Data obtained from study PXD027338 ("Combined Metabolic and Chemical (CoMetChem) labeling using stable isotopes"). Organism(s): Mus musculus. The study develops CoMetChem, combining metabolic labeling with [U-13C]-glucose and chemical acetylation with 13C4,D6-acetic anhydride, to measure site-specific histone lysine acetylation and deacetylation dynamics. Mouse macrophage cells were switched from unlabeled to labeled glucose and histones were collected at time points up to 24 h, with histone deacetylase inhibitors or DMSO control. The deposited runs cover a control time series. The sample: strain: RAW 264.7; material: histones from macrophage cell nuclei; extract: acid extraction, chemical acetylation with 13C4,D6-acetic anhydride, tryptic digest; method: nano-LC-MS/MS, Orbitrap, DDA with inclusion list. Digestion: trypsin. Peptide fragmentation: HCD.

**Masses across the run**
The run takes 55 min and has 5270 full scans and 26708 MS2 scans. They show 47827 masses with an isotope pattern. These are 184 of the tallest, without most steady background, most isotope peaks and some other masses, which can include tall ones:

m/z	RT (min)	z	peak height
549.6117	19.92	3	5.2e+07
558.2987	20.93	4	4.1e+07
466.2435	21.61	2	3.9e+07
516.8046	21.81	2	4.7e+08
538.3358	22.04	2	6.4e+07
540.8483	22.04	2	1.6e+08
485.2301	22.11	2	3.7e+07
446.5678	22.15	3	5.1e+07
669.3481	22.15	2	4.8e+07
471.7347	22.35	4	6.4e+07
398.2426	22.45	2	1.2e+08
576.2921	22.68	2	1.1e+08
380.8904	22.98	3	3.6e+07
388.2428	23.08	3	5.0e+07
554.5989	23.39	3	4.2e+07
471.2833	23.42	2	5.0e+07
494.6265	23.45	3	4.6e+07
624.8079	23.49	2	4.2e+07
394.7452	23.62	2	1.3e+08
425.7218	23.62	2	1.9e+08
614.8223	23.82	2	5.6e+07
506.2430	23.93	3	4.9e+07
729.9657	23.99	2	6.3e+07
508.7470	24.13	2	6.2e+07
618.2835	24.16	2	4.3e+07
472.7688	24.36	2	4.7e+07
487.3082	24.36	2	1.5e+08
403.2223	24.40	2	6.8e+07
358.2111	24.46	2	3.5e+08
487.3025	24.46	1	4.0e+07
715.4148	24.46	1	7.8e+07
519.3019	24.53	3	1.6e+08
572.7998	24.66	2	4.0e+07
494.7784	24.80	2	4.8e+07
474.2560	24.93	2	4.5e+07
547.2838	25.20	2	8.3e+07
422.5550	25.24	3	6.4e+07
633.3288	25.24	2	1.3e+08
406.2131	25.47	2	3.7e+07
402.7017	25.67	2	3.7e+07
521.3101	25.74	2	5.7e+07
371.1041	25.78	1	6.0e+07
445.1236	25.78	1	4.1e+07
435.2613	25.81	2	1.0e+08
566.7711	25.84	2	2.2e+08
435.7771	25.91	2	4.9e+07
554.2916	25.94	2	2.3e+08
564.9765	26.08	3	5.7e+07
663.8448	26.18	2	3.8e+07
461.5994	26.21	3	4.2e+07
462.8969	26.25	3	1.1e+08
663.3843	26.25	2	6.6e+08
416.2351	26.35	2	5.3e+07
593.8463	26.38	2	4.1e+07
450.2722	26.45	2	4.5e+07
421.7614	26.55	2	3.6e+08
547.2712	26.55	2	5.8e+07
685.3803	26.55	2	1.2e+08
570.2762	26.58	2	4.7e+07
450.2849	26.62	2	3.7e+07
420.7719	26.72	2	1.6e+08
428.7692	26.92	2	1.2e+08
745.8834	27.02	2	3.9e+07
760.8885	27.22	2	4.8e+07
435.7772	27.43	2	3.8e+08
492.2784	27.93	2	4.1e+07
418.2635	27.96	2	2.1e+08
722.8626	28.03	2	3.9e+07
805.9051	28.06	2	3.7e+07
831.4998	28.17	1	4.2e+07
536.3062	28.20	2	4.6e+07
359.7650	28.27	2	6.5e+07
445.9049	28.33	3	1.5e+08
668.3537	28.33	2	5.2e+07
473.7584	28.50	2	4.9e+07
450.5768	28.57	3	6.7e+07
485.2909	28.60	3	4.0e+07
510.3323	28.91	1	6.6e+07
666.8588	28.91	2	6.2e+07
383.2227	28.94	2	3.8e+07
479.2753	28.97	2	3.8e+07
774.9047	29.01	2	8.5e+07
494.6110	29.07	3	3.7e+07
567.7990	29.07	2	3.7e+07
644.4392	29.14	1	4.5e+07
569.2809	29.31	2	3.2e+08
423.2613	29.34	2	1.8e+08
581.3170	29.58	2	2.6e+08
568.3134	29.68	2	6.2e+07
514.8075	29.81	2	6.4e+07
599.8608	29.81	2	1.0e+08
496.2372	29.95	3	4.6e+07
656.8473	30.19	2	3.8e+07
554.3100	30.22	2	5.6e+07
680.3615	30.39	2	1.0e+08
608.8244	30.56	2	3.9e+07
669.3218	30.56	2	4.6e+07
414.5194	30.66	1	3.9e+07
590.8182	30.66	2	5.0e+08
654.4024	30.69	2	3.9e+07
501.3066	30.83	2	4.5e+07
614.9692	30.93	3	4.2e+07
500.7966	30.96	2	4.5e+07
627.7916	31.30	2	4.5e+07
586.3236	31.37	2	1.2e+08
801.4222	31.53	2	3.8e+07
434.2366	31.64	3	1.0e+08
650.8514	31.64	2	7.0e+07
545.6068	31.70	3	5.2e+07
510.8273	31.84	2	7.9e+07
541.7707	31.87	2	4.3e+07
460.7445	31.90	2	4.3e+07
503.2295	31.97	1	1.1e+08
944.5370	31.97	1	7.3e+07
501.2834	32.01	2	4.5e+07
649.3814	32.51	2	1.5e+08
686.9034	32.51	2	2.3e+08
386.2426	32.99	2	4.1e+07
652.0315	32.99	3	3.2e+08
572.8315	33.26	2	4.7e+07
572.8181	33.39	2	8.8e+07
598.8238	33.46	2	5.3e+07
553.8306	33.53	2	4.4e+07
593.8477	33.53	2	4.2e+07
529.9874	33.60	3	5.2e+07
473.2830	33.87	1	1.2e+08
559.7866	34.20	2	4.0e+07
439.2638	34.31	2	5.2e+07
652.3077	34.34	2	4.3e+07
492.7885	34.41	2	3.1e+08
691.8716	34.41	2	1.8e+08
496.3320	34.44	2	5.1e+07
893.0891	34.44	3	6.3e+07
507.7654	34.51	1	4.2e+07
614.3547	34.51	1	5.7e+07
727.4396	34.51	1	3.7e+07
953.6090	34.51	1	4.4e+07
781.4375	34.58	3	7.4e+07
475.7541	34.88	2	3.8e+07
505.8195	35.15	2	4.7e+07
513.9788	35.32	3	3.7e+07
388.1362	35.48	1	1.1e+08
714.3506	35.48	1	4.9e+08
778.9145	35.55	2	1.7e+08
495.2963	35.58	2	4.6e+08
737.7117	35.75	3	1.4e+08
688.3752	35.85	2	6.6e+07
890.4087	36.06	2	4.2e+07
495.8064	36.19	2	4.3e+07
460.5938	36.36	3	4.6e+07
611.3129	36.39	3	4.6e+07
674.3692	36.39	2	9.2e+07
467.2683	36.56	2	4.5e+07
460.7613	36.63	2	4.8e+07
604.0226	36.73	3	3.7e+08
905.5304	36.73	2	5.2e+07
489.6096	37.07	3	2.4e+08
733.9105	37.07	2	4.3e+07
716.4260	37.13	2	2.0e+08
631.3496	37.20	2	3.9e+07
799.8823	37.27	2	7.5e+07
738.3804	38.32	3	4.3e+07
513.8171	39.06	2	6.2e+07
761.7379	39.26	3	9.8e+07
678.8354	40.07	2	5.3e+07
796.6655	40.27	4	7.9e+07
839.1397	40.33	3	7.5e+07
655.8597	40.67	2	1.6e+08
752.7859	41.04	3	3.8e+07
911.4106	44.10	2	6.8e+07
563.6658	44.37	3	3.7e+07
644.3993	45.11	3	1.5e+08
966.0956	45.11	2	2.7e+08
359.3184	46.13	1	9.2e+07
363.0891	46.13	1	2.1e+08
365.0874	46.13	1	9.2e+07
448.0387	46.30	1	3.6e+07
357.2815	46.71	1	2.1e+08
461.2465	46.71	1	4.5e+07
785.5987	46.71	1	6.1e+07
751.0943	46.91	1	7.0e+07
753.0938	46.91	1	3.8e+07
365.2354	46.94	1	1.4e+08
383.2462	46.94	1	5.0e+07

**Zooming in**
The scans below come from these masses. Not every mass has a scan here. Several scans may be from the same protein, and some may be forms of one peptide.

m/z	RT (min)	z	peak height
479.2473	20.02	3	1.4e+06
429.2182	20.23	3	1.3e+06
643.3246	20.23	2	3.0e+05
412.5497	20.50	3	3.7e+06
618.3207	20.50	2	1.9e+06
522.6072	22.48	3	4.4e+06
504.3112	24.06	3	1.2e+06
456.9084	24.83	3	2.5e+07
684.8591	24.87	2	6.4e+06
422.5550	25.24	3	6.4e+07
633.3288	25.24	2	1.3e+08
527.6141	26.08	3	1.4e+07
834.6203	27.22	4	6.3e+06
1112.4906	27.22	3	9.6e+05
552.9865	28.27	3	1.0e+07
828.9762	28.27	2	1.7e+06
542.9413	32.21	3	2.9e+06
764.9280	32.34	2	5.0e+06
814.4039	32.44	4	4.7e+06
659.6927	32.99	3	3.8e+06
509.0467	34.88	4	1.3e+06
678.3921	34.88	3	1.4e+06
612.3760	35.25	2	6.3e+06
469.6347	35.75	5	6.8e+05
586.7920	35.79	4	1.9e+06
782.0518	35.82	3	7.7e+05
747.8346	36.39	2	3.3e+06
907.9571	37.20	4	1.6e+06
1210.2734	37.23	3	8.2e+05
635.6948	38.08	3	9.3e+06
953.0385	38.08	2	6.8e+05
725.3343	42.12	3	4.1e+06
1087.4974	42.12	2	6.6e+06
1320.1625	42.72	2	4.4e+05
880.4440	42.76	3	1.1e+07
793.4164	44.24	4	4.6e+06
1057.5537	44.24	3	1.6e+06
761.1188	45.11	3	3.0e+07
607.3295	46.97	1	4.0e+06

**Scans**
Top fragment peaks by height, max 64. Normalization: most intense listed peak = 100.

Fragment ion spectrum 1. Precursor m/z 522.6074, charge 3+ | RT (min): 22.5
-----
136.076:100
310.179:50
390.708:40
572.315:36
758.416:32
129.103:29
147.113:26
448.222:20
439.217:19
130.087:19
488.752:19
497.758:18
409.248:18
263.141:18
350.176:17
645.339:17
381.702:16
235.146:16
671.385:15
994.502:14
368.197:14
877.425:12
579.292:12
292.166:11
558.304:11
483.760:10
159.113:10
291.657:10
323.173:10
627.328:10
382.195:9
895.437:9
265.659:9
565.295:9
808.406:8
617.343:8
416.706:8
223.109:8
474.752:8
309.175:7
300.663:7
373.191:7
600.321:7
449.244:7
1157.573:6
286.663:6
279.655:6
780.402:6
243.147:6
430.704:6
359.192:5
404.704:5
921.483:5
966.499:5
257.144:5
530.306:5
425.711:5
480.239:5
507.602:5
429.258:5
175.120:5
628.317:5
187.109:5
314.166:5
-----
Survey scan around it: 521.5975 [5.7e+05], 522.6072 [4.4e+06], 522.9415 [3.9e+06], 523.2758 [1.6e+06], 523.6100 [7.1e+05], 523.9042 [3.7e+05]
Ions assigned:
129.103,y1-H2O+
130.087,y1-NH3+
136.076,imm. Y
147.113,y1+
159.113,internal SV-CO
187.109,internal SV
235.146,internal VY-CO
263.141,internal VY
279.655,b4++
286.663,y4++
310.179,y2+
314.166,b5-H2O++
323.173,b5++
350.176,internal YSV
404.704,b6++
409.248,y3+
429.258,b3+
439.217,b7-H2O++
448.222,b7++
449.244,internal SVYV
488.752,b8-H2O++
497.758,b8++
558.304,b4+
572.315,y4+
579.292,b9++
617.343,a5+
627.328,b5-H2O+
628.317,b5-NH3+
645.339,b5+
671.385,y5+
758.416,y6+
808.406,b6+
877.425,b7-H2O+
895.437,b7+
921.483,y7+
994.502,b8+
1157.573,b9+
Match: (+57.02)-SRKESYSVYVYK, probability 55%; SRK(+57.02)ESYSVYVYK, probability 20%
Too few site-determining ions to place the modification firmly.

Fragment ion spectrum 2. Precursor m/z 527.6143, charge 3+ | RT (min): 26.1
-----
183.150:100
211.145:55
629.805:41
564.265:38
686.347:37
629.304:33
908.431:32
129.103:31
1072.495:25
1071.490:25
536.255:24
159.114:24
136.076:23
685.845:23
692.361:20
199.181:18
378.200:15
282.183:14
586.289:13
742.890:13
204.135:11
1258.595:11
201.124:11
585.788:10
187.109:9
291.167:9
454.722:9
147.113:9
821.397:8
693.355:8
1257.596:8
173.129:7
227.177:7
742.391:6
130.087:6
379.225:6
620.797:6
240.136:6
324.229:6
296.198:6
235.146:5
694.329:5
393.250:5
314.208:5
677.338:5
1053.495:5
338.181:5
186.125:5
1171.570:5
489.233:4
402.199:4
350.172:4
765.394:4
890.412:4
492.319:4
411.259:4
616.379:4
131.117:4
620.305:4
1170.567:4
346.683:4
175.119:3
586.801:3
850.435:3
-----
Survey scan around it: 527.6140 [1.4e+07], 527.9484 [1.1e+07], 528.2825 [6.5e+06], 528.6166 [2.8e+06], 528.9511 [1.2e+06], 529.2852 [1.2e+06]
Ions assigned: none made
Match: no reliable match

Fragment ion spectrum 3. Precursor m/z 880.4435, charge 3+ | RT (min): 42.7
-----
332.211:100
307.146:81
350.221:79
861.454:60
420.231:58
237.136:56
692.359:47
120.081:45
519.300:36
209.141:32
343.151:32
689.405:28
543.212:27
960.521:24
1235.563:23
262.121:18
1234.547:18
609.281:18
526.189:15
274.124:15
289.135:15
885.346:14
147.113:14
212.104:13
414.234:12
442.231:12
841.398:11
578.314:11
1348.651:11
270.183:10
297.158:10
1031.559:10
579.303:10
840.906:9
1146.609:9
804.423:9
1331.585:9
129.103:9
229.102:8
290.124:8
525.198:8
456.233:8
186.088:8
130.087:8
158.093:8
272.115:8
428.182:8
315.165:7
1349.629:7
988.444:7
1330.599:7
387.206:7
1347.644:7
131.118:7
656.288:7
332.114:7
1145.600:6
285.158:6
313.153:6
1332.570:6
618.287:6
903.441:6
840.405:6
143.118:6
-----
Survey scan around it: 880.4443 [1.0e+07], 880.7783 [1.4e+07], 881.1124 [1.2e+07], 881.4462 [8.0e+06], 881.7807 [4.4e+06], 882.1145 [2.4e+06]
Ions assigned:
120.081,imm. F
129.103,y1-H2O+
130.087,y1-NH3+
147.113,y1+
158.093,internal NA-CO
186.088,internal NA
209.141,a2+
212.104,internal NP
229.102,internal PM
237.136,b2+
262.121,internal FN
270.183,internal GIV
274.124,internal LC(+57.02)
285.158,internal NAV
289.135,y2-H2O+
307.146,y2+
313.153,internal PNT
332.211,b3-H2O+
350.221,b3+
420.231,y3+
428.182,internal PNTD
456.233,internal IPMN
519.300,y4+
578.314,b5+
656.288,internal PNTDDL
689.405,y6+
692.359,b6+
804.423,y7+
840.405,b15++
840.906,b15++ M+1
861.454,y8+
960.521,y9+
1031.559,y10+
1145.600,y11+
1234.547,b11+
1330.599,b12-NH3+
1347.644,b12+
1348.651,b12+ M+1
Match: HVIPMNPNTDDLFNAVGDGIVLC(+57.02)K, probability 99%

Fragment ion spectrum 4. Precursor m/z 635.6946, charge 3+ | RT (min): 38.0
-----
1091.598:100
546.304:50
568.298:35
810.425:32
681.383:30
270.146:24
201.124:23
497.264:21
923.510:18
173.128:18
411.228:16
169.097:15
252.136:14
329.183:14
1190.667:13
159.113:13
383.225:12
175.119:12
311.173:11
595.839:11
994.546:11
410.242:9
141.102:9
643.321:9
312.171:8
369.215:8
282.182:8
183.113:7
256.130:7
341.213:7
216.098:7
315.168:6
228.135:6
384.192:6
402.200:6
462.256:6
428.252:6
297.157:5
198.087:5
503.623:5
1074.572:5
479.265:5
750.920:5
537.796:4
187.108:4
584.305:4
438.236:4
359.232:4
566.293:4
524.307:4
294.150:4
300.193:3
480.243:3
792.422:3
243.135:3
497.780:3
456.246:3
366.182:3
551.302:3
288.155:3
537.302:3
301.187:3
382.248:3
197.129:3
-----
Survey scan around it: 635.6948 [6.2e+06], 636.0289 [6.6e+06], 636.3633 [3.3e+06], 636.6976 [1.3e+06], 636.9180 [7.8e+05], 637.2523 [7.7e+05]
Ions assigned:
141.102,internal PA-CO
159.113,internal SV-CO
169.097,internal PA
173.128,a2+
175.119,y1+
183.113,b2-H2O+
187.108,internal SV
197.129,internal VP
198.087,internal QS-H2O
201.124,b2+
216.098,internal QS
228.135,internal VQ
243.135,internal LE
270.146,b3-H2O+
282.182,internal PAL
288.155,b3+
297.157,internal SVQ-H2O
300.193,internal SIV
311.173,internal QSI-H2O
315.168,internal SVQ
329.183,internal QSI
369.215,b4-H2O+
402.200,internal SSVQ
411.228,internal PALE
428.252,internal VQSI
462.256,y8++
497.264,y4+
497.780,y9++
524.307,internal PALEI
537.302,y10-H2O++
537.796,y10-NH3++
546.304,y10++
568.298,y5+
584.305,b6-H2O+
595.839,y11++
681.383,y6+
750.920,y14-H2O++
792.422,y7-H2O+
810.425,y7+
923.510,y8+
994.546,y9+
1074.572,y10-NH3+
1091.598,y10+
1190.667,y11+
Match: ISSVQSIVPALEIANAHR, probability 99%

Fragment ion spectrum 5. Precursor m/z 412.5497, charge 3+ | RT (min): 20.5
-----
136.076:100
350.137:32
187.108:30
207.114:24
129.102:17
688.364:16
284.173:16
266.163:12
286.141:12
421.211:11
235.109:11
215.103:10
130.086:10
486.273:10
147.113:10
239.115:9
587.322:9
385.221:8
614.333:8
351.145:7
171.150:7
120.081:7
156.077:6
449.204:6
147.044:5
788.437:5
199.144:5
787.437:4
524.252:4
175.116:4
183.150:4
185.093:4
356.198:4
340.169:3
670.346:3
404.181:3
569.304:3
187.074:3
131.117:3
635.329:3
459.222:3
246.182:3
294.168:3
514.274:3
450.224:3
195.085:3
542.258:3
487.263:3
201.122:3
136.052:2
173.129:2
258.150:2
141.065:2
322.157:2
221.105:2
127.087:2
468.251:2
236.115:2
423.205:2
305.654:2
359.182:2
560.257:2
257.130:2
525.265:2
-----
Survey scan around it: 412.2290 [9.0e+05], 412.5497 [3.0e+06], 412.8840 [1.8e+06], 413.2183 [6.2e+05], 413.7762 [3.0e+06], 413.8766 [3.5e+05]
Ions assigned:
129.102,y1-H2O+
130.086,y1-NH3+
136.076,imm. Y
147.113,y1+
171.150,internal VV-CO
187.074,internal AD
187.108,internal DV-CO
199.144,internal VV
207.114,a2+
215.103,internal DV
221.105,internal TH-H2O
235.109,b2+
239.115,internal TH
266.163,y2-H2O+
284.173,y2+
286.141,internal ADV
294.168,y5++
350.137,b3+
385.221,y3+
421.211,a4+
449.204,b4+
468.251,y4-H2O+
486.273,y4+
569.304,y5-H2O+
587.322,y5+
670.346,y6-H2O+
688.364,y6+
787.437,y7+
Match: YADVVTTTTHK, probability 99%

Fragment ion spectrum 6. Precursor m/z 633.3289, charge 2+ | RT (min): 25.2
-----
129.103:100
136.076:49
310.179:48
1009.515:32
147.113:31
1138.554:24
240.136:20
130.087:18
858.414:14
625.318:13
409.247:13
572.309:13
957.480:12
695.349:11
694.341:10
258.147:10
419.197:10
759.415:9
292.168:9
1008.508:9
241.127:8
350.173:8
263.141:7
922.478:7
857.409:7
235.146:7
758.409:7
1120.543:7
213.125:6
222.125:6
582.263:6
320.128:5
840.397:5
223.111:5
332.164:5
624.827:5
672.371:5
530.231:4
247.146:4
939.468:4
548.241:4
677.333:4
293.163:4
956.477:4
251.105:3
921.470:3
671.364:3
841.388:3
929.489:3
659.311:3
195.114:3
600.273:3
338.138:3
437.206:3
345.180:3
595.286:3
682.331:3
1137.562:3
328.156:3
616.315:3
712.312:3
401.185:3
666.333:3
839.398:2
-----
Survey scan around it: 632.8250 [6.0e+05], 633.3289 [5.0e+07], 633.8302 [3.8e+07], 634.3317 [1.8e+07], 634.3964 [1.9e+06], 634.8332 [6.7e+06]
Ions assigned:
129.103,y1-H2O+
130.087,y1-NH3+
136.076,imm. Y
147.113,y1+
240.136,b2-H2O+
258.147,b2+
292.168,y2-H2O+
310.179,y2+
320.128,internal SYS-H2O
328.156,b3-NH3+
332.164,internal YSV-H2O
338.138,internal SYS
345.180,b3+
350.173,internal YSV
409.247,y3+
437.206,internal SYSV
572.309,y4+
694.341,b6+
758.409,y6+
839.398,b7-H2O+
857.409,b7+
921.470,y7+
956.477,b8+
1008.508,y8+
1137.562,y9+
Match: KESYSVYVYK, probability 99%

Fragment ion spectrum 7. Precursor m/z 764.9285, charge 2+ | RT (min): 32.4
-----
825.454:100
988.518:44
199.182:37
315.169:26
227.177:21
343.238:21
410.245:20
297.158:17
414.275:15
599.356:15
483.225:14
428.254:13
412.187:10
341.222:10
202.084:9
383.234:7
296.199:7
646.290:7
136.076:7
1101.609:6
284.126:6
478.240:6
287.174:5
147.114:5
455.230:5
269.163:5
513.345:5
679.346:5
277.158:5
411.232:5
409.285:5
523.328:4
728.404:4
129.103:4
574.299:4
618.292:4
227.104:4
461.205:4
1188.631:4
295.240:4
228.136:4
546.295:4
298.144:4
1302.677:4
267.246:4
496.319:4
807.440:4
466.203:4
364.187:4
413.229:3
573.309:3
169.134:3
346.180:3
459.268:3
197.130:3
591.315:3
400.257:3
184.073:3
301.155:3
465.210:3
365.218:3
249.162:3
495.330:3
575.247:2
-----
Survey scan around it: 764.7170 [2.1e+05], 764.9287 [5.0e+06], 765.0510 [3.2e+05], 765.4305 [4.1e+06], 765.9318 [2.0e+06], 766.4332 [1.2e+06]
Ions assigned:
129.103,y1-H2O+
136.076,imm. Y
147.114,y1+
169.134,internal PV-CO
184.073,internal NS-H2O
197.130,internal PV
199.182,a2+
202.084,internal NS
227.104,internal PE
227.177,b2+
228.136,internal IN
249.162,internal LY-CO
277.158,internal LY
284.126,internal PEG
297.158,internal QAP
315.169,internal INS
341.222,b3+
343.238,y3+
346.180,internal SLY-H2O
364.187,internal SLY
400.257,a4+
410.245,b4-H2O+
411.232,b4-NH3+
412.187,internal PEGQ
413.229,y8++
414.275,y4+
428.254,b4+
483.225,internal PEGQA
523.328,b5-H2O+
599.356,y6+
728.404,y7+
807.440,y8-H2O+
825.454,y8+
988.518,y9+
1101.609,y10+
1188.631,y11+
1302.677,y12+
Match: LINSLYPEGQAPVK, probability 99%

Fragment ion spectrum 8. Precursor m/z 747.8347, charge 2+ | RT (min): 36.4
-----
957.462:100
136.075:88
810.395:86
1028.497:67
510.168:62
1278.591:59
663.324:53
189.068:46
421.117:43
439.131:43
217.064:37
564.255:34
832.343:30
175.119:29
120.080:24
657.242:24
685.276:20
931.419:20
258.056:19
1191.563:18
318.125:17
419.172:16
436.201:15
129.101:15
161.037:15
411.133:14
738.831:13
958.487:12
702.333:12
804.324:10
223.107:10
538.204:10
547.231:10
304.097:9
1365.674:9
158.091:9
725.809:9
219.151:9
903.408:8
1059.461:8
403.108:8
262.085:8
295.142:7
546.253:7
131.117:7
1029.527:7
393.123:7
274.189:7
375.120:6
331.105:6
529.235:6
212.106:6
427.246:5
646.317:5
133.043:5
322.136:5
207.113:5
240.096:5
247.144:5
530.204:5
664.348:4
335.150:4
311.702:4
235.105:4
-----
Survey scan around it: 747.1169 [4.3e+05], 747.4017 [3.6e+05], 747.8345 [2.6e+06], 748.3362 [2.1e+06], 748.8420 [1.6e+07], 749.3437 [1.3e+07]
Ions assigned:
120.080,imm. F
133.043,imm. C(cam)
136.075,imm. Y
158.091,y1-NH3+
175.119,y1+
189.068,a2+
217.064,b2+
219.151,internal FV-CO
247.144,internal FV
262.085,internal TC(+57.02)
295.142,internal FF
304.097,b3+
318.125,y2-NH3+
335.150,y2+
419.172,y3-NH3+
436.201,y3+
538.204,b5+
546.253,y4-H2O+
547.231,y4-NH3+
564.255,y4+
663.324,y5+
685.276,b6+
738.831,prec-H2O++
810.395,y6+
832.343,b7+
957.462,y7+
1028.497,y8+
1059.461,b9+
1191.563,y9+
1278.591,y10+
Match: M(+15.99)S(-18.01)SYAFFVQTC(+57.02)R, probability 90%

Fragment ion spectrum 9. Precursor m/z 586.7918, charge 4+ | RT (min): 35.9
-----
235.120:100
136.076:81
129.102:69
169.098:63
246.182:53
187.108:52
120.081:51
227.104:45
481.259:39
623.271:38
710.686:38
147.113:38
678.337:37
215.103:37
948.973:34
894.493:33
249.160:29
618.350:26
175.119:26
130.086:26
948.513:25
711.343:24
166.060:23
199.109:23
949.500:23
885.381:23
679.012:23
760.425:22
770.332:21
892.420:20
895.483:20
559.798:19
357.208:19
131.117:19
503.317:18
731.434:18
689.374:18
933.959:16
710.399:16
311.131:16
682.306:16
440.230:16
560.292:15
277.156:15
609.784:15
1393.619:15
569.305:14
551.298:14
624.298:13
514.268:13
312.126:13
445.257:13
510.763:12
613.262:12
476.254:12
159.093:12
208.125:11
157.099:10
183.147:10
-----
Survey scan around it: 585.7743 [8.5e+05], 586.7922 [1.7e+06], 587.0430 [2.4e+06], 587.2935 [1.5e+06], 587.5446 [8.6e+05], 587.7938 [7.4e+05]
Ions assigned:
120.081,imm. F
129.102,y1-H2O+
130.086,y1-NH3+
136.076,imm. Y
147.113,y1+
187.108,a2+
215.103,b2+
246.182,y2+
503.317,y4+
559.798,y9++
618.350,y5+
678.337,y16+++
710.686,y17+++
731.434,y6+
770.332,internal PHLC(+57.02)DF
894.493,y7+
Match: VDPHLC(+57.02)DFLESHYLDKEVK, probability 99%

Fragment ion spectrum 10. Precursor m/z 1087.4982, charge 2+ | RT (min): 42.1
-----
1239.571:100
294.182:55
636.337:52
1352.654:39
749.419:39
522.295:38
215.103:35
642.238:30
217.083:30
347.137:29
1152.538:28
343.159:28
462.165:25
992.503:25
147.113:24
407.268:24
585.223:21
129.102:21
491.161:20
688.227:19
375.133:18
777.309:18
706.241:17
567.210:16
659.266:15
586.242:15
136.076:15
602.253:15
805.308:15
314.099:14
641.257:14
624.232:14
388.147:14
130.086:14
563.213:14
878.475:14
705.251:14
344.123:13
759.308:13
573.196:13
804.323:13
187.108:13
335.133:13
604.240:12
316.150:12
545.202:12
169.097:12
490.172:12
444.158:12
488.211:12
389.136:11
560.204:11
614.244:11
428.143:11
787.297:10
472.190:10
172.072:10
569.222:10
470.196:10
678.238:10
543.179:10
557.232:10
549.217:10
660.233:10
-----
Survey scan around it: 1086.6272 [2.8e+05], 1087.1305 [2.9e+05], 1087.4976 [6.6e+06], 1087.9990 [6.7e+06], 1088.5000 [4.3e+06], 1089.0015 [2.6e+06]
Ions assigned:
129.102,y1-H2O+
130.086,y1-NH3+
136.076,imm. Y
147.113,y1+
172.072,internal GN
187.108,a2+
215.103,b2+
217.083,internal DT
294.182,y2+
316.150,b3+
335.133,internal NGY
343.159,internal LND
344.123,internal DGNG
388.147,internal TDGN
407.268,y3+
470.196,b5-H2O+
491.161,internal SC(+57.02)NE
522.295,y4+
585.223,b6-NH3+
602.253,b6+
636.337,y5+
641.257,b7-H2O+
642.238,b7-NH3+
659.266,b7+
749.419,y6+
804.323,b8-H2O+
805.308,b8-NH3+
878.475,y7+
992.503,y8+
1152.538,y9+
1239.571,y10+
1352.654,y11+
Match: VDTDGNGYISC(+57.02)NELNDLFK, probability 99%

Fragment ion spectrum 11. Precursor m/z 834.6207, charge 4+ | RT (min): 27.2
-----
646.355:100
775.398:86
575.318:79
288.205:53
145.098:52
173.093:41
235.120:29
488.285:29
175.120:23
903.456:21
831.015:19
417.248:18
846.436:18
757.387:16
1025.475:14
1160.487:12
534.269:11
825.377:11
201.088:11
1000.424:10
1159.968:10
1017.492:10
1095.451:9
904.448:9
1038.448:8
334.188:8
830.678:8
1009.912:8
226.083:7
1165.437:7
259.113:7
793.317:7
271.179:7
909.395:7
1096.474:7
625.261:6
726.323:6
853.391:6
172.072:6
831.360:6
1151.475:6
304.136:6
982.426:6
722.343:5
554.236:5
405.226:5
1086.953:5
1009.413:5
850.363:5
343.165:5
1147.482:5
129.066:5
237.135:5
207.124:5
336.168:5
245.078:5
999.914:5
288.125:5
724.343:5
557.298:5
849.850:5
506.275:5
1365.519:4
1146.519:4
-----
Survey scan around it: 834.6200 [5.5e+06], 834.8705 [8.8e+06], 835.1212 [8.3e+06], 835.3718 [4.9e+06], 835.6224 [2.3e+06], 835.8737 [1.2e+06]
Ions assigned:
129.066,internal GA
145.098,a2+
172.072,internal NG
173.093,b2+
175.120,y1+
201.088,internal AE
207.124,internal PH-CO
235.120,internal PH
237.135,internal HV
245.078,internal DE
271.179,y2-NH3+
288.205,y2+
304.136,b3+
334.188,internal PHV
336.168,internal TPH
405.226,internal PHVA
417.248,y3+
488.285,y4+
534.269,internal PHVAE
557.298,y5-H2O+
575.318,y5+
646.355,y6+
726.323,b7+
757.387,y7-H2O+
775.398,y7+
830.678,b23+++
831.015,b23+++ M+1
846.436,y8+
903.456,y9+
909.395,b17++
982.426,y27+++
1017.492,y10+
1025.475,b10+
1086.953,b20-NH3++
1095.451,b20++
1147.482,y21-NH3++
1151.475,b21-NH3++
1159.968,b21++
Match: TAMSTPHVAEPAENEHDEQDENGAEASAELR, probability 99%

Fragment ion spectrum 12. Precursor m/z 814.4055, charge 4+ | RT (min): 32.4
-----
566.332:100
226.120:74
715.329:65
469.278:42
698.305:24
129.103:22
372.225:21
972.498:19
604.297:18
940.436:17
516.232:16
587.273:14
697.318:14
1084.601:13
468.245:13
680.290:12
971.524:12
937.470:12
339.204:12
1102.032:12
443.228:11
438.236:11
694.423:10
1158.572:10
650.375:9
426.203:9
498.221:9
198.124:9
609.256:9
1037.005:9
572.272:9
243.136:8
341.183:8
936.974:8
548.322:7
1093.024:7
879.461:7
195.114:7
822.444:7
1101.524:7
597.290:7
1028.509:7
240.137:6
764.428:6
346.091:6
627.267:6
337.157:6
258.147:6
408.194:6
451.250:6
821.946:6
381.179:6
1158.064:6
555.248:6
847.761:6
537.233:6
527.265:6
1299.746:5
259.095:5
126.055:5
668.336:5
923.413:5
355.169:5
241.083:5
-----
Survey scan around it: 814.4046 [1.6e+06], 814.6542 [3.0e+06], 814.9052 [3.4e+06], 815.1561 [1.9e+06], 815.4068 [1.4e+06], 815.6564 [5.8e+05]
Ions assigned:
129.103,y1-H2O+
195.114,internal PP
198.124,internal QP-CO
226.120,internal QP
241.083,internal EE-H2O
243.136,internal LE
258.147,y2-NH3+
259.095,internal EE
339.204,y6-NH3++
346.091,internal DDD
372.225,y3+
443.228,internal KDAQ
468.245,internal PQLE
469.278,y4+
498.221,b4-H2O+
516.232,b4+
527.265,b9++
566.332,y5+
587.273,b5+
597.290,internal PQLEE
650.375,y11++
694.423,y6+
697.318,b6-H2O+
698.305,b6-NH3+
715.329,b6+
764.428,y13++
821.946,y14++
822.444,y14++ M+1
879.461,y15++
923.413,b8-NH3+
936.974,y16++
937.470,y16++ M+1
940.436,b8+
971.524,y8+
972.498,y17++
1028.509,y18-NH3++
1037.005,y18++
1084.601,y9+
1093.024,y19-NH3++
1101.524,y19++
1102.032,y19++ M+1
1158.064,y20++
1158.572,y20++ M+1
1299.746,y11+
Match: (+42.01)-TEKDAQPQLEEADDDLDSKLNYKPPPQK, probability 99%

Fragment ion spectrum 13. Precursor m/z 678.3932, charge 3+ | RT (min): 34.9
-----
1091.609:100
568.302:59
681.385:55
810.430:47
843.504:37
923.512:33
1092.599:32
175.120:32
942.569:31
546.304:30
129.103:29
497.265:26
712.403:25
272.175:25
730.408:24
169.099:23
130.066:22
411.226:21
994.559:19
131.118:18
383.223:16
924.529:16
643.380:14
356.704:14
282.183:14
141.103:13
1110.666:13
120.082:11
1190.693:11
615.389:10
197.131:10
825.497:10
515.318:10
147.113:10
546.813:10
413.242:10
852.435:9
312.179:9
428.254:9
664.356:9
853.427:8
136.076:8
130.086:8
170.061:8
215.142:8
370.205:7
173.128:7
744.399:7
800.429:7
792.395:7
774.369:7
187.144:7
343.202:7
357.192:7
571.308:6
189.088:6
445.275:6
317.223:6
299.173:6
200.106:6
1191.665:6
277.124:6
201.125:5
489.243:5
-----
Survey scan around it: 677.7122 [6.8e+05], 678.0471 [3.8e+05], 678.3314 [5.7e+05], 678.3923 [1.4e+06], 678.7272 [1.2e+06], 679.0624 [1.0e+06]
Compared with scan 4, the neutral mass is about 128.10 Da heavier. Shared peaks include that scan's y5+, y6+, y7+, y8+, y9+, y10+, y10++ and y11+.
Ions assigned:
141.103,internal PA-CO
169.099,internal PA
175.120,y1+
197.131,internal VP
201.125,internal IS
282.183,internal PAL
299.173,internal IAN
312.179,y2+
356.704,b7-H2O++
357.192,b7-NH3++
383.223,y3+
411.226,internal PALE
413.242,b8-H2O++
428.254,internal VQSI
497.265,y4+
515.318,b5+
546.304,y10++
568.302,y5+
615.389,a6+
643.380,b6+
664.356,y6-NH3+
681.385,y6+
712.403,b7-H2O+
730.408,b7+
810.430,y7+
825.497,b8-H2O+
843.504,b8+
923.512,y8+
942.569,b9+
994.559,y9+
1091.609,y10+
1110.666,b11+
1190.693,y11+
Match: KISSVQSIVPALEIANAHR, probability 99%

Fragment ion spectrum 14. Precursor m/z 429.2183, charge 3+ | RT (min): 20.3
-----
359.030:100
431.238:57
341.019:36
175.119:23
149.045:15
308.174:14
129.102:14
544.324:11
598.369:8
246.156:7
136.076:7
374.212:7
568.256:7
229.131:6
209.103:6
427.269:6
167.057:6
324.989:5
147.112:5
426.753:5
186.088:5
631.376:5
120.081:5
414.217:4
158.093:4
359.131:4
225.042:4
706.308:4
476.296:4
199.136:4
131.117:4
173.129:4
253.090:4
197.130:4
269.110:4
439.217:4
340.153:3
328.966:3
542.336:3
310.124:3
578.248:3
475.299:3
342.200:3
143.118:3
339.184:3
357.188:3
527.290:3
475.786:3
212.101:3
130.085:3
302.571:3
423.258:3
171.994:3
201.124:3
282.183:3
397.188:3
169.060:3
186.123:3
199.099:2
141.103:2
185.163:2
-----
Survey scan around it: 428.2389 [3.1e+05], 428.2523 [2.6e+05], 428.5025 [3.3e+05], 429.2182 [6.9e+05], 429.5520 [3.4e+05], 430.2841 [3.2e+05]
Ions assigned:
143.118,a2+
158.093,y1-NH3+
175.119,y1+
229.131,y2-NH3+
246.156,y2+
308.174,b3+
357.188,y3-NH3+
374.212,y3+
414.217,y4-NH3+
431.238,y4+
439.217,b4+
527.290,y5-NH3+
544.324,y5+
568.256,b5+
Match: VAHMESSLGQAR, probability 99%

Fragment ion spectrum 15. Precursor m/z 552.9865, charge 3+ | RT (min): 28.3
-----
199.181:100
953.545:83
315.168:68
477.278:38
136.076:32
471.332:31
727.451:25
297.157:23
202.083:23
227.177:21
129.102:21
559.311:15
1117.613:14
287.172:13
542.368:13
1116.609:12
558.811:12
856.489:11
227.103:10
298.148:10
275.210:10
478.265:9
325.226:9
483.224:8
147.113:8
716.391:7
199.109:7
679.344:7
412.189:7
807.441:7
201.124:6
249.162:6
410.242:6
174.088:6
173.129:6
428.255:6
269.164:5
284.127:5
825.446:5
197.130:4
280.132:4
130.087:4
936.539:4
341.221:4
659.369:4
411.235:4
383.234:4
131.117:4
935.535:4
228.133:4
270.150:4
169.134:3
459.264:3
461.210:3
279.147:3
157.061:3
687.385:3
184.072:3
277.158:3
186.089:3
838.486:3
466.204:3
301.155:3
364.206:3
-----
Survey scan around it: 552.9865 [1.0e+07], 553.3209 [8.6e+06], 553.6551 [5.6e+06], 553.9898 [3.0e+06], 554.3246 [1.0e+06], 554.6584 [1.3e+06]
Against scan 7, this peptide measures about 128.10 Da heavier. Recurring here: scan 7's b2+, b3+, b4+ and y1+. Moved by the same mass: that scan's y3+ to 471.332 (y4+ here), y4+ to 542.368 (y5+ here), y6+ to 727.451 (y7+ here), y7+ to 856.489 (y8+ here), y8+ to 953.545 (y9+ here).
Ions assigned:
129.102,y1-H2O+
130.087,y1-NH3+
136.076,imm. Y
147.113,y1+
169.134,internal PV-CO
173.129,internal SL-CO
174.088,internal NS-CO
184.072,internal NS-H2O
186.089,internal GQ
197.130,internal PV
199.109,internal PE-CO
199.181,a2+
201.124,internal SL
202.083,internal NS
227.103,internal PE
227.177,b2+
228.133,internal IN
249.162,internal LY-CO
275.210,y2+
277.158,internal LY
284.127,internal PEG
297.157,internal QAP
315.168,internal INS
325.226,internal PVK
341.221,b3+
410.242,b4-H2O+
428.255,b4+
471.332,y4+
477.278,y9++
483.224,internal PEGQA
542.368,y5+
558.811,y10++
559.311,y10++ M+1
687.385,b6-NH3+
727.451,y7+
838.486,y8-H2O+
856.489,y8+
935.535,y9-H2O+
936.539,y9-H2O+ M+1
953.545,y9+
1116.609,y10+
1117.613,y10+ M+1
Match: LINSLYPEGQAPVKK, probability 99%

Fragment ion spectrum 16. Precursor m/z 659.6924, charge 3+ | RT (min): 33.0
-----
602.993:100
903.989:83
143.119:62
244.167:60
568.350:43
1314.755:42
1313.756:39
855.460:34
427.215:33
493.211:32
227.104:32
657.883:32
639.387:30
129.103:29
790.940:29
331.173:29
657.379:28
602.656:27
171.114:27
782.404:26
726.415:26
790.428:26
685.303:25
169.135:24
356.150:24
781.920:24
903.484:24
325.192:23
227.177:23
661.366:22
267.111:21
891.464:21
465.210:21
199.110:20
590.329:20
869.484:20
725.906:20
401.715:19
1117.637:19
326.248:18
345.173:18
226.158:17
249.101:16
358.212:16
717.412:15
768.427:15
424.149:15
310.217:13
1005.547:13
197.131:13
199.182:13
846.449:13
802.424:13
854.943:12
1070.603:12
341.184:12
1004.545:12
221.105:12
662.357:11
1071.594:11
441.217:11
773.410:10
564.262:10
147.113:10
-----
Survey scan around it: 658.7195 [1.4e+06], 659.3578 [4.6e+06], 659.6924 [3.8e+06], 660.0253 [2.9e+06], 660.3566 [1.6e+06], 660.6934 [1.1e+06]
Ions assigned:
129.103,y1-H2O+
143.119,a2+
147.113,y1+
171.114,b2+
401.715,y7++
568.350,b5+
768.427,b7+
802.424,y7+
Match: GIQRLEAM(+15.99)LFAIDEINK, probability 90%

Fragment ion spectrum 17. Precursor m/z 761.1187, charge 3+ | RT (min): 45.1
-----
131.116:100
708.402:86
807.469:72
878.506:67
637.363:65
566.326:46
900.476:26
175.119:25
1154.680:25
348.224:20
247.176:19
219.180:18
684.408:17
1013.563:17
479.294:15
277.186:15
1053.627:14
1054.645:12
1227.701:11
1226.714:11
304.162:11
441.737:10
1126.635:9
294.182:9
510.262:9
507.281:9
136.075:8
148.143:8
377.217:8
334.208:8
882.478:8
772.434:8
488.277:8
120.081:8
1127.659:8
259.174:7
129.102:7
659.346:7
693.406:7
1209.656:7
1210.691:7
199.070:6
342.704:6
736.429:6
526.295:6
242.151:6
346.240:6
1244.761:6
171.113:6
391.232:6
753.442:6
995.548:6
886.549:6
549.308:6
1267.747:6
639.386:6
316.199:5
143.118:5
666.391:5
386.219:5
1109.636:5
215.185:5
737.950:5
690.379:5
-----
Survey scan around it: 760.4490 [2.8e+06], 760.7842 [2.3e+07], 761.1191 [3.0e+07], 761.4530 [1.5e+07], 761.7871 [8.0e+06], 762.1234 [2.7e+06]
Ions assigned:
129.102,y1-H2O+
441.737,y8-H2O++
507.281,y9++
882.478,y8-H2O+
900.476,y8+
995.548,y9-H2O+
1013.563,y9+
1053.627,b9+
1109.636,y10-NH3+
1126.635,y10+
1154.680,b10+
1209.656,y11-H2O+
1210.691,y11-NH3+
1227.701,y11+
1267.747,b11+
Match: LTKNLQNIKTILSQVNPDLK at M+1, probability 40%; LQRPTPSTPRPRRRPGRPR, probability 10%
More than one sequence is compatible with the scan.

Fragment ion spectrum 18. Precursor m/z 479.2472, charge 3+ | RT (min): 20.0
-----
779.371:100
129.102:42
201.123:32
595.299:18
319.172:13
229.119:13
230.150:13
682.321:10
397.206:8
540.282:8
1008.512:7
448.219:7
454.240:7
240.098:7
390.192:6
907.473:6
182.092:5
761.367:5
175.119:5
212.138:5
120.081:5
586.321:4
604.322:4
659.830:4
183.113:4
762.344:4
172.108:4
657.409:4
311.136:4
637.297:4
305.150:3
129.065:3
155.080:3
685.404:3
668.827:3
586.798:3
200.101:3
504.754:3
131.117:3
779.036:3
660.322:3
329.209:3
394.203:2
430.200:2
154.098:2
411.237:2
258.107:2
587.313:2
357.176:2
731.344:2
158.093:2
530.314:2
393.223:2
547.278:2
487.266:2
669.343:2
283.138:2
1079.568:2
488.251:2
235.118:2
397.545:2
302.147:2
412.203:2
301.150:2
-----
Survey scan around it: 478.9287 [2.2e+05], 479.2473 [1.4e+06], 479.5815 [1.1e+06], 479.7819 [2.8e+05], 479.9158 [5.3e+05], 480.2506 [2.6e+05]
Ions assigned:
120.081,imm. F
158.093,y1-NH3+
175.119,y1+
201.123,a2+
212.138,internal TK-H2O
229.119,b2+
230.150,internal TK
240.098,internal EQ-H2O
258.107,internal EQ
301.150,internal QAT
302.147,y3-NH3+
319.172,y3+
357.176,b3+
390.192,y7++
430.200,y4-H2O+
448.219,y4+
454.240,y8++
504.754,y9++
540.282,y10++
595.299,y11-H2O++
659.830,y12-H2O++
660.322,y12-NH3++
668.827,y12++
682.321,y6+
761.367,y7-H2O+
762.344,y7-NH3+
779.371,y7+
907.473,y8+
1008.512,y9+
1079.568,y10+
Match: VEQATKPSFESGR, probability 99%

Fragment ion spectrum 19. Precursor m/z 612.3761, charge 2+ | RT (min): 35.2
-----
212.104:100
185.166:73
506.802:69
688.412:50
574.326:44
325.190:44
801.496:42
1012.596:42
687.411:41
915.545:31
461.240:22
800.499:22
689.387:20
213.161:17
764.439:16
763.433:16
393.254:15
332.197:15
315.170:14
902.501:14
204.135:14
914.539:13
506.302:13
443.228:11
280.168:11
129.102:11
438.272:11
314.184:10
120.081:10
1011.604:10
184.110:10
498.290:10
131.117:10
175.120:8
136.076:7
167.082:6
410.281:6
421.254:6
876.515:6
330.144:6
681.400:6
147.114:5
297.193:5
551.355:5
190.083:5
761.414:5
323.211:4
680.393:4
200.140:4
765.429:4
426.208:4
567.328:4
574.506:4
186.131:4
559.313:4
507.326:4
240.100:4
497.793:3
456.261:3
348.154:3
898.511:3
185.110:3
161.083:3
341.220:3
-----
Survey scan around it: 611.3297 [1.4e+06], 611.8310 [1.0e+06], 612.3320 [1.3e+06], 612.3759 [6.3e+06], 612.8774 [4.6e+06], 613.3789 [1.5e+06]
Ions assigned:
129.102,y1-H2O+
147.114,y1+
185.166,a2+
204.135,y2+
213.161,b2+
314.184,y3-H2O+
315.170,y3-NH3+
325.190,internal PNI
332.197,y3+
341.220,internal NIL
438.272,internal PNIL
443.228,y4-H2O+
461.240,y4+
497.793,y9-NH3++
506.302,y9++
574.326,y5+
687.411,y6+
800.499,y7+
914.539,y8+
1011.604,y9+
Match: IVPNILLEQGK, probability 99%

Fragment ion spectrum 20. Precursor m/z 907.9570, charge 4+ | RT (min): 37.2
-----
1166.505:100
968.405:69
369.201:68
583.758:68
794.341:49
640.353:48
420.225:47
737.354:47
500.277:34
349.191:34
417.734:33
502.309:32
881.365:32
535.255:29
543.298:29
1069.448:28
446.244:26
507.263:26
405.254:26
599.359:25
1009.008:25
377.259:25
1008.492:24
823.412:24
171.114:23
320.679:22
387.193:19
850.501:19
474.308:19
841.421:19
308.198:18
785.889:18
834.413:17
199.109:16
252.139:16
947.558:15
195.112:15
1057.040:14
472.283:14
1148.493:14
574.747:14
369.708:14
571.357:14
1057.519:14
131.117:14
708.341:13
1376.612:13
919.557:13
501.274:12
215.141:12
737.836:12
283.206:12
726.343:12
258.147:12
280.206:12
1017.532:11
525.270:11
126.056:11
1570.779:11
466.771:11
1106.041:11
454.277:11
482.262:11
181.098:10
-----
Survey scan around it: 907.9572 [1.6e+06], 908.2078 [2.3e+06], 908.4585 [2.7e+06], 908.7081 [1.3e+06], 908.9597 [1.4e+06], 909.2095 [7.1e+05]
Ions assigned:
171.114,internal GL
181.098,internal PT-H2O
199.109,internal PT
215.141,a2+
252.139,internal GPP
258.147,internal LSG
308.198,internal PPI
349.191,internal GPPP
387.193,b4+
405.254,internal PPPI
420.225,y4+
446.244,internal PPPPG
472.283,a5+
482.262,b5-H2O+
500.277,b5+
502.309,internal PPPPI
525.270,internal PSGPSV
535.255,y5+
543.298,internal PPPPPG
574.747,y12-H2O++
583.758,y12++
599.359,internal PPPPPI
737.354,y15++
785.889,y16++
794.341,y8+
834.413,y17++
881.365,y9+
968.405,y10+
1008.492,y21++
1057.040,y22++
1069.448,y11+
1148.493,y12-H2O+
1166.505,y12+
1570.779,y16+
Match: ELSGLPSGPSVGSGPPPPPPGPPPPPIPTSSGSDDSASR, probability 90%

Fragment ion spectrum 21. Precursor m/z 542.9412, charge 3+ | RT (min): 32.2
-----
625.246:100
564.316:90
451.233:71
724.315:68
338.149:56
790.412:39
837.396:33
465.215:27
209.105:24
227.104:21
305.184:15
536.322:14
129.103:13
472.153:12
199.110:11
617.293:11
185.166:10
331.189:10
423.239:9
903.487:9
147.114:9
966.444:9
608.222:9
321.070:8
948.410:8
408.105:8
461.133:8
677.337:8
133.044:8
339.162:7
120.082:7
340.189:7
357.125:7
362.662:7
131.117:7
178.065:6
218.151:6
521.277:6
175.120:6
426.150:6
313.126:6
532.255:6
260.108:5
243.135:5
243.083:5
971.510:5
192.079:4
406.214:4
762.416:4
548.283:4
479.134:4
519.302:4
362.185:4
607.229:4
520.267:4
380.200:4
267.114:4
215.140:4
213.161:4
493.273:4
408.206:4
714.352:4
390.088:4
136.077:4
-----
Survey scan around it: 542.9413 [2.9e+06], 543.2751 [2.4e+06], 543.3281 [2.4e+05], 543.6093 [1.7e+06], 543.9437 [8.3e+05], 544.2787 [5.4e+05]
Ions assigned:
129.103,y1-H2O+
133.044,imm. C(cam)
147.114,y1+
185.166,internal LV-CO
199.110,internal PE-CO
209.105,b2+
213.161,internal LV
215.140,internal EI-CO
218.151,y2+
227.104,internal PE
243.135,internal EI
260.108,internal VC(+57.02)
305.184,y3+
313.126,y5++
321.070,internal C(+57.02)C(+57.02)
331.189,b6++
338.149,b3+
340.189,internal LPE
362.662,y6++
408.105,internal C(+57.02)C(+57.02)S
423.239,a4+
451.233,b4+
465.215,y4+
532.255,y9++
536.322,a5+
564.316,b5+
607.229,y5-H2O+
608.222,y5-NH3+
625.246,y5+
724.315,y6+
762.416,a7+
790.412,b7+
837.396,y7+
966.444,y8+
Match: AHEILPELVC(+57.02)C(+57.02)SAK, probability 99%

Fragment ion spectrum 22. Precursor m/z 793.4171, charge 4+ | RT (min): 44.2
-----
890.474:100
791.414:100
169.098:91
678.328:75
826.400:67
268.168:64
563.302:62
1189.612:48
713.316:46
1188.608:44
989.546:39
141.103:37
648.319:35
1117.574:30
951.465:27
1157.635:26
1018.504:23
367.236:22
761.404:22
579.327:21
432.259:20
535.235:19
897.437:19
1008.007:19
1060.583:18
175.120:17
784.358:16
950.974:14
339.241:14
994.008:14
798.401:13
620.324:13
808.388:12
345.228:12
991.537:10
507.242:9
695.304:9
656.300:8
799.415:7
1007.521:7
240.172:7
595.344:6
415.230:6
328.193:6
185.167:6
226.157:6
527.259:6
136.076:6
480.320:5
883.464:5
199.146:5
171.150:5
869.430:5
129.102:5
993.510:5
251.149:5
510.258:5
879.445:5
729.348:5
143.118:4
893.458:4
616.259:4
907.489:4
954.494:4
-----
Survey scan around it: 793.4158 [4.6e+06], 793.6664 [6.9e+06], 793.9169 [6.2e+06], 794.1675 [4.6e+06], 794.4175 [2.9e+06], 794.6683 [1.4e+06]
Ions assigned:
136.076,imm. Y
141.103,internal AP-CO
169.098,internal AP
171.150,internal VV-CO
175.120,y1+
199.146,internal VV
226.157,internal PK
251.149,internal HL
268.168,internal VAP
328.193,y3-NH3+
345.228,y3+
367.236,internal PAVV
415.230,y4-NH3+
432.259,y4+
480.320,internal PAVVI
535.235,b4+
563.302,y5+
579.327,y11++
620.324,a5+
648.319,b5+
678.328,y6+
761.404,b6+
791.414,y7+
879.445,y17++
890.474,y8+
950.974,b17++
989.546,y9+
1007.521,b18++
1018.504,b8+
1060.583,y10+
1117.574,b9+
1157.635,y11+
1188.608,b10+
1189.612,b10+ M+1
Match: AYYHLLEQVAPKGDEEGIPAVVIDMSGLR, probability 99%

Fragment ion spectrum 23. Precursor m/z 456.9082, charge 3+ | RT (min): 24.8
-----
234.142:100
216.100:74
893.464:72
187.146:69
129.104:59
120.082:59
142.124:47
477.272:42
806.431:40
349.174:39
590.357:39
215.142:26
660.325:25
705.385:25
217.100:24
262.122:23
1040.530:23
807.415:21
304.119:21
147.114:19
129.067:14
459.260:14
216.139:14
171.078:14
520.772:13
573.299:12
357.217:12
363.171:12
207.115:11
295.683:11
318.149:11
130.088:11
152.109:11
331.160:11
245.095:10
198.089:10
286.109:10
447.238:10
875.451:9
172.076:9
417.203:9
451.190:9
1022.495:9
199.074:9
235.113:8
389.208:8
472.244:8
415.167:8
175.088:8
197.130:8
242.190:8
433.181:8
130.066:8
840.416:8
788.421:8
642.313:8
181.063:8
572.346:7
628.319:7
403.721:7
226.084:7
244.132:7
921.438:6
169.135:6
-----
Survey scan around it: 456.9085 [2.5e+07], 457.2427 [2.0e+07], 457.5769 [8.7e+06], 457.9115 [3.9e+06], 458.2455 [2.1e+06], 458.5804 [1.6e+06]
Ions assigned:
120.082,imm. F
129.104,y1-H2O+
130.088,y1-NH3+
147.114,y1+
175.088,y3++
187.146,a2+
197.130,b2-H2O+
198.089,internal TN-H2O
215.142,b2+
216.100,internal TN
216.139,y2-H2O+
242.190,internal IK
244.132,internal KD
262.122,internal NF
286.109,internal STD-H2O
295.683,y5++
304.119,internal STD
349.174,y3+
357.217,internal DIK
363.171,internal TNF
403.721,y7++
417.203,internal STDI
447.238,y8++
451.190,internal FSTD
459.260,y4-H2O+
472.244,internal DIKD
477.272,y4+
520.772,y9++
572.346,y5-H2O+
590.357,y5+
628.319,y11++
705.385,y6+
788.421,y7-H2O+
806.431,y7+
875.451,y8-H2O+
893.464,y8+
1040.530,y9+
Match: ITNFSTDIKDSK, probability 99%

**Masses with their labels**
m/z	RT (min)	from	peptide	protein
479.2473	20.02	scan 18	VEQATKPSFESGR	Rbmxl1 (or a close relative)
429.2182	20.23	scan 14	VAHMESSLGQAR	Nes
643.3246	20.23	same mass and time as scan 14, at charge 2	VAHMESSLGQAR	Nes
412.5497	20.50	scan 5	YADVVTTTTHK	Shmt2
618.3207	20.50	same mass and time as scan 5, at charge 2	YADVVTTTTHK	Shmt2
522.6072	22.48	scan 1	(+57.02)-SRKESYSVYVYK (uncertain)	H2bc7 (or a close relative), if the peptide is right
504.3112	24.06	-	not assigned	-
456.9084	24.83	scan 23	ITNFSTDIKDSK	Lcp1
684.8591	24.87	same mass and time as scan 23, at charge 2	ITNFSTDIKDSK	Lcp1
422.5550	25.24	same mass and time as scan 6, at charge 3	KESYSVYVYK	H2bc7 (or a close relative)
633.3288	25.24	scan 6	KESYSVYVYK	H2bc7 (or a close relative)
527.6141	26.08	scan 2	not assigned	-
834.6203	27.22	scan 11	TAMSTPHVAEPAENEHDEQDENGAEASAELR	Msn
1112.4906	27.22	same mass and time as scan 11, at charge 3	TAMSTPHVAEPAENEHDEQDENGAEASAELR	Msn
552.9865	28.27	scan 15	LINSLYPEGQAPVKK	Tagln2
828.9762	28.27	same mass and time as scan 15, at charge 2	LINSLYPEGQAPVKK	Tagln2
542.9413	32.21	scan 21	AHEILPELVC(+57.02)C(+57.02)SAK	Cct8
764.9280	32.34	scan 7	LINSLYPEGQAPVK	Tagln2
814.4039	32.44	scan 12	(+42.01)-TEKDAQPQLEEADDDLDSKLNYKPPPQK	Arhgdib
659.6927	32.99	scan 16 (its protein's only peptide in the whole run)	GIQRLEAM(+15.99)LFAIDEINK	Grm3 (rests on one peptide)
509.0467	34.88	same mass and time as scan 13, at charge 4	KISSVQSIVPALEIANAHR	Hspd1
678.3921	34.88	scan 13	KISSVQSIVPALEIANAHR	Hspd1
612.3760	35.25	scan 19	IVPNILLEQGK	Cs
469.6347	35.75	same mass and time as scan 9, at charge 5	VDPHLC(+57.02)DFLESHYLDKEVK	a variant or close relative of Ftl1
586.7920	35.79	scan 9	VDPHLC(+57.02)DFLESHYLDKEVK	a variant or close relative of Ftl1
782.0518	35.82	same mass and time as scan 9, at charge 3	VDPHLC(+57.02)DFLESHYLDKEVK	a variant or close relative of Ftl1
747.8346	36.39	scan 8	M(+15.99)S(-18.01)SYAFFVQTC(+57.02)R	Hmgb2 (or a close relative)
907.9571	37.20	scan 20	ELSGLPSGPSVGSGPPPPPPGPPPPPIPTSSGSDDSASR	a variant or close relative of Cap1
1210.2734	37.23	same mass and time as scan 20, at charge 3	ELSGLPSGPSVGSGPPPPPPGPPPPPIPTSSGSDDSASR	a variant or close relative of Cap1
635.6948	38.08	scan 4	ISSVQSIVPALEIANAHR	Hspd1
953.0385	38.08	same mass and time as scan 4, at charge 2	ISSVQSIVPALEIANAHR	Hspd1
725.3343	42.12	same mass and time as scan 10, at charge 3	VDTDGNGYISC(+57.02)NELNDLFK	Lcp1
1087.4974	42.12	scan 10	VDTDGNGYISC(+57.02)NELNDLFK	Lcp1
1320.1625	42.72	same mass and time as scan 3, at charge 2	HVIPMNPNTDDLFNAVGDGIVLC(+57.02)K	Lcp1
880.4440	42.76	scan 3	HVIPMNPNTDDLFNAVGDGIVLC(+57.02)K	Lcp1
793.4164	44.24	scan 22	AYYHLLEQVAPKGDEEGIPAVVIDMSGLR	Lcp1
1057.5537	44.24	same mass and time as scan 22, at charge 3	AYYHLLEQVAPKGDEEGIPAVVIDMSGLR	Lcp1
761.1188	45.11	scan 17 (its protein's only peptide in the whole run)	LTKNLQNIKTILSQVNPDLK at M+1 (only a guess)	Prl5a1, if the peptide is right (rests on one peptide)
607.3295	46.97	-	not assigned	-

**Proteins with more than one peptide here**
- Scans 3, 10, 22 and 23: 4 peptides of Plastin-2 (Lcp1, Q61233). These scans cover residues 21-39, 142-165 and 286-326 of its 627 residues.
- Scans 4 and 13: 2 peptides of 60 kDa heat shock protein, mitochondrial (Hspd1, P63038). These scans cover residues 250-268 of its 573 residues.
- Scans 7 and 15: 2 peptides of Transgelin-2 (Tagln2, Q9WVA4). These scans cover residues 65-79 of its 199 residues.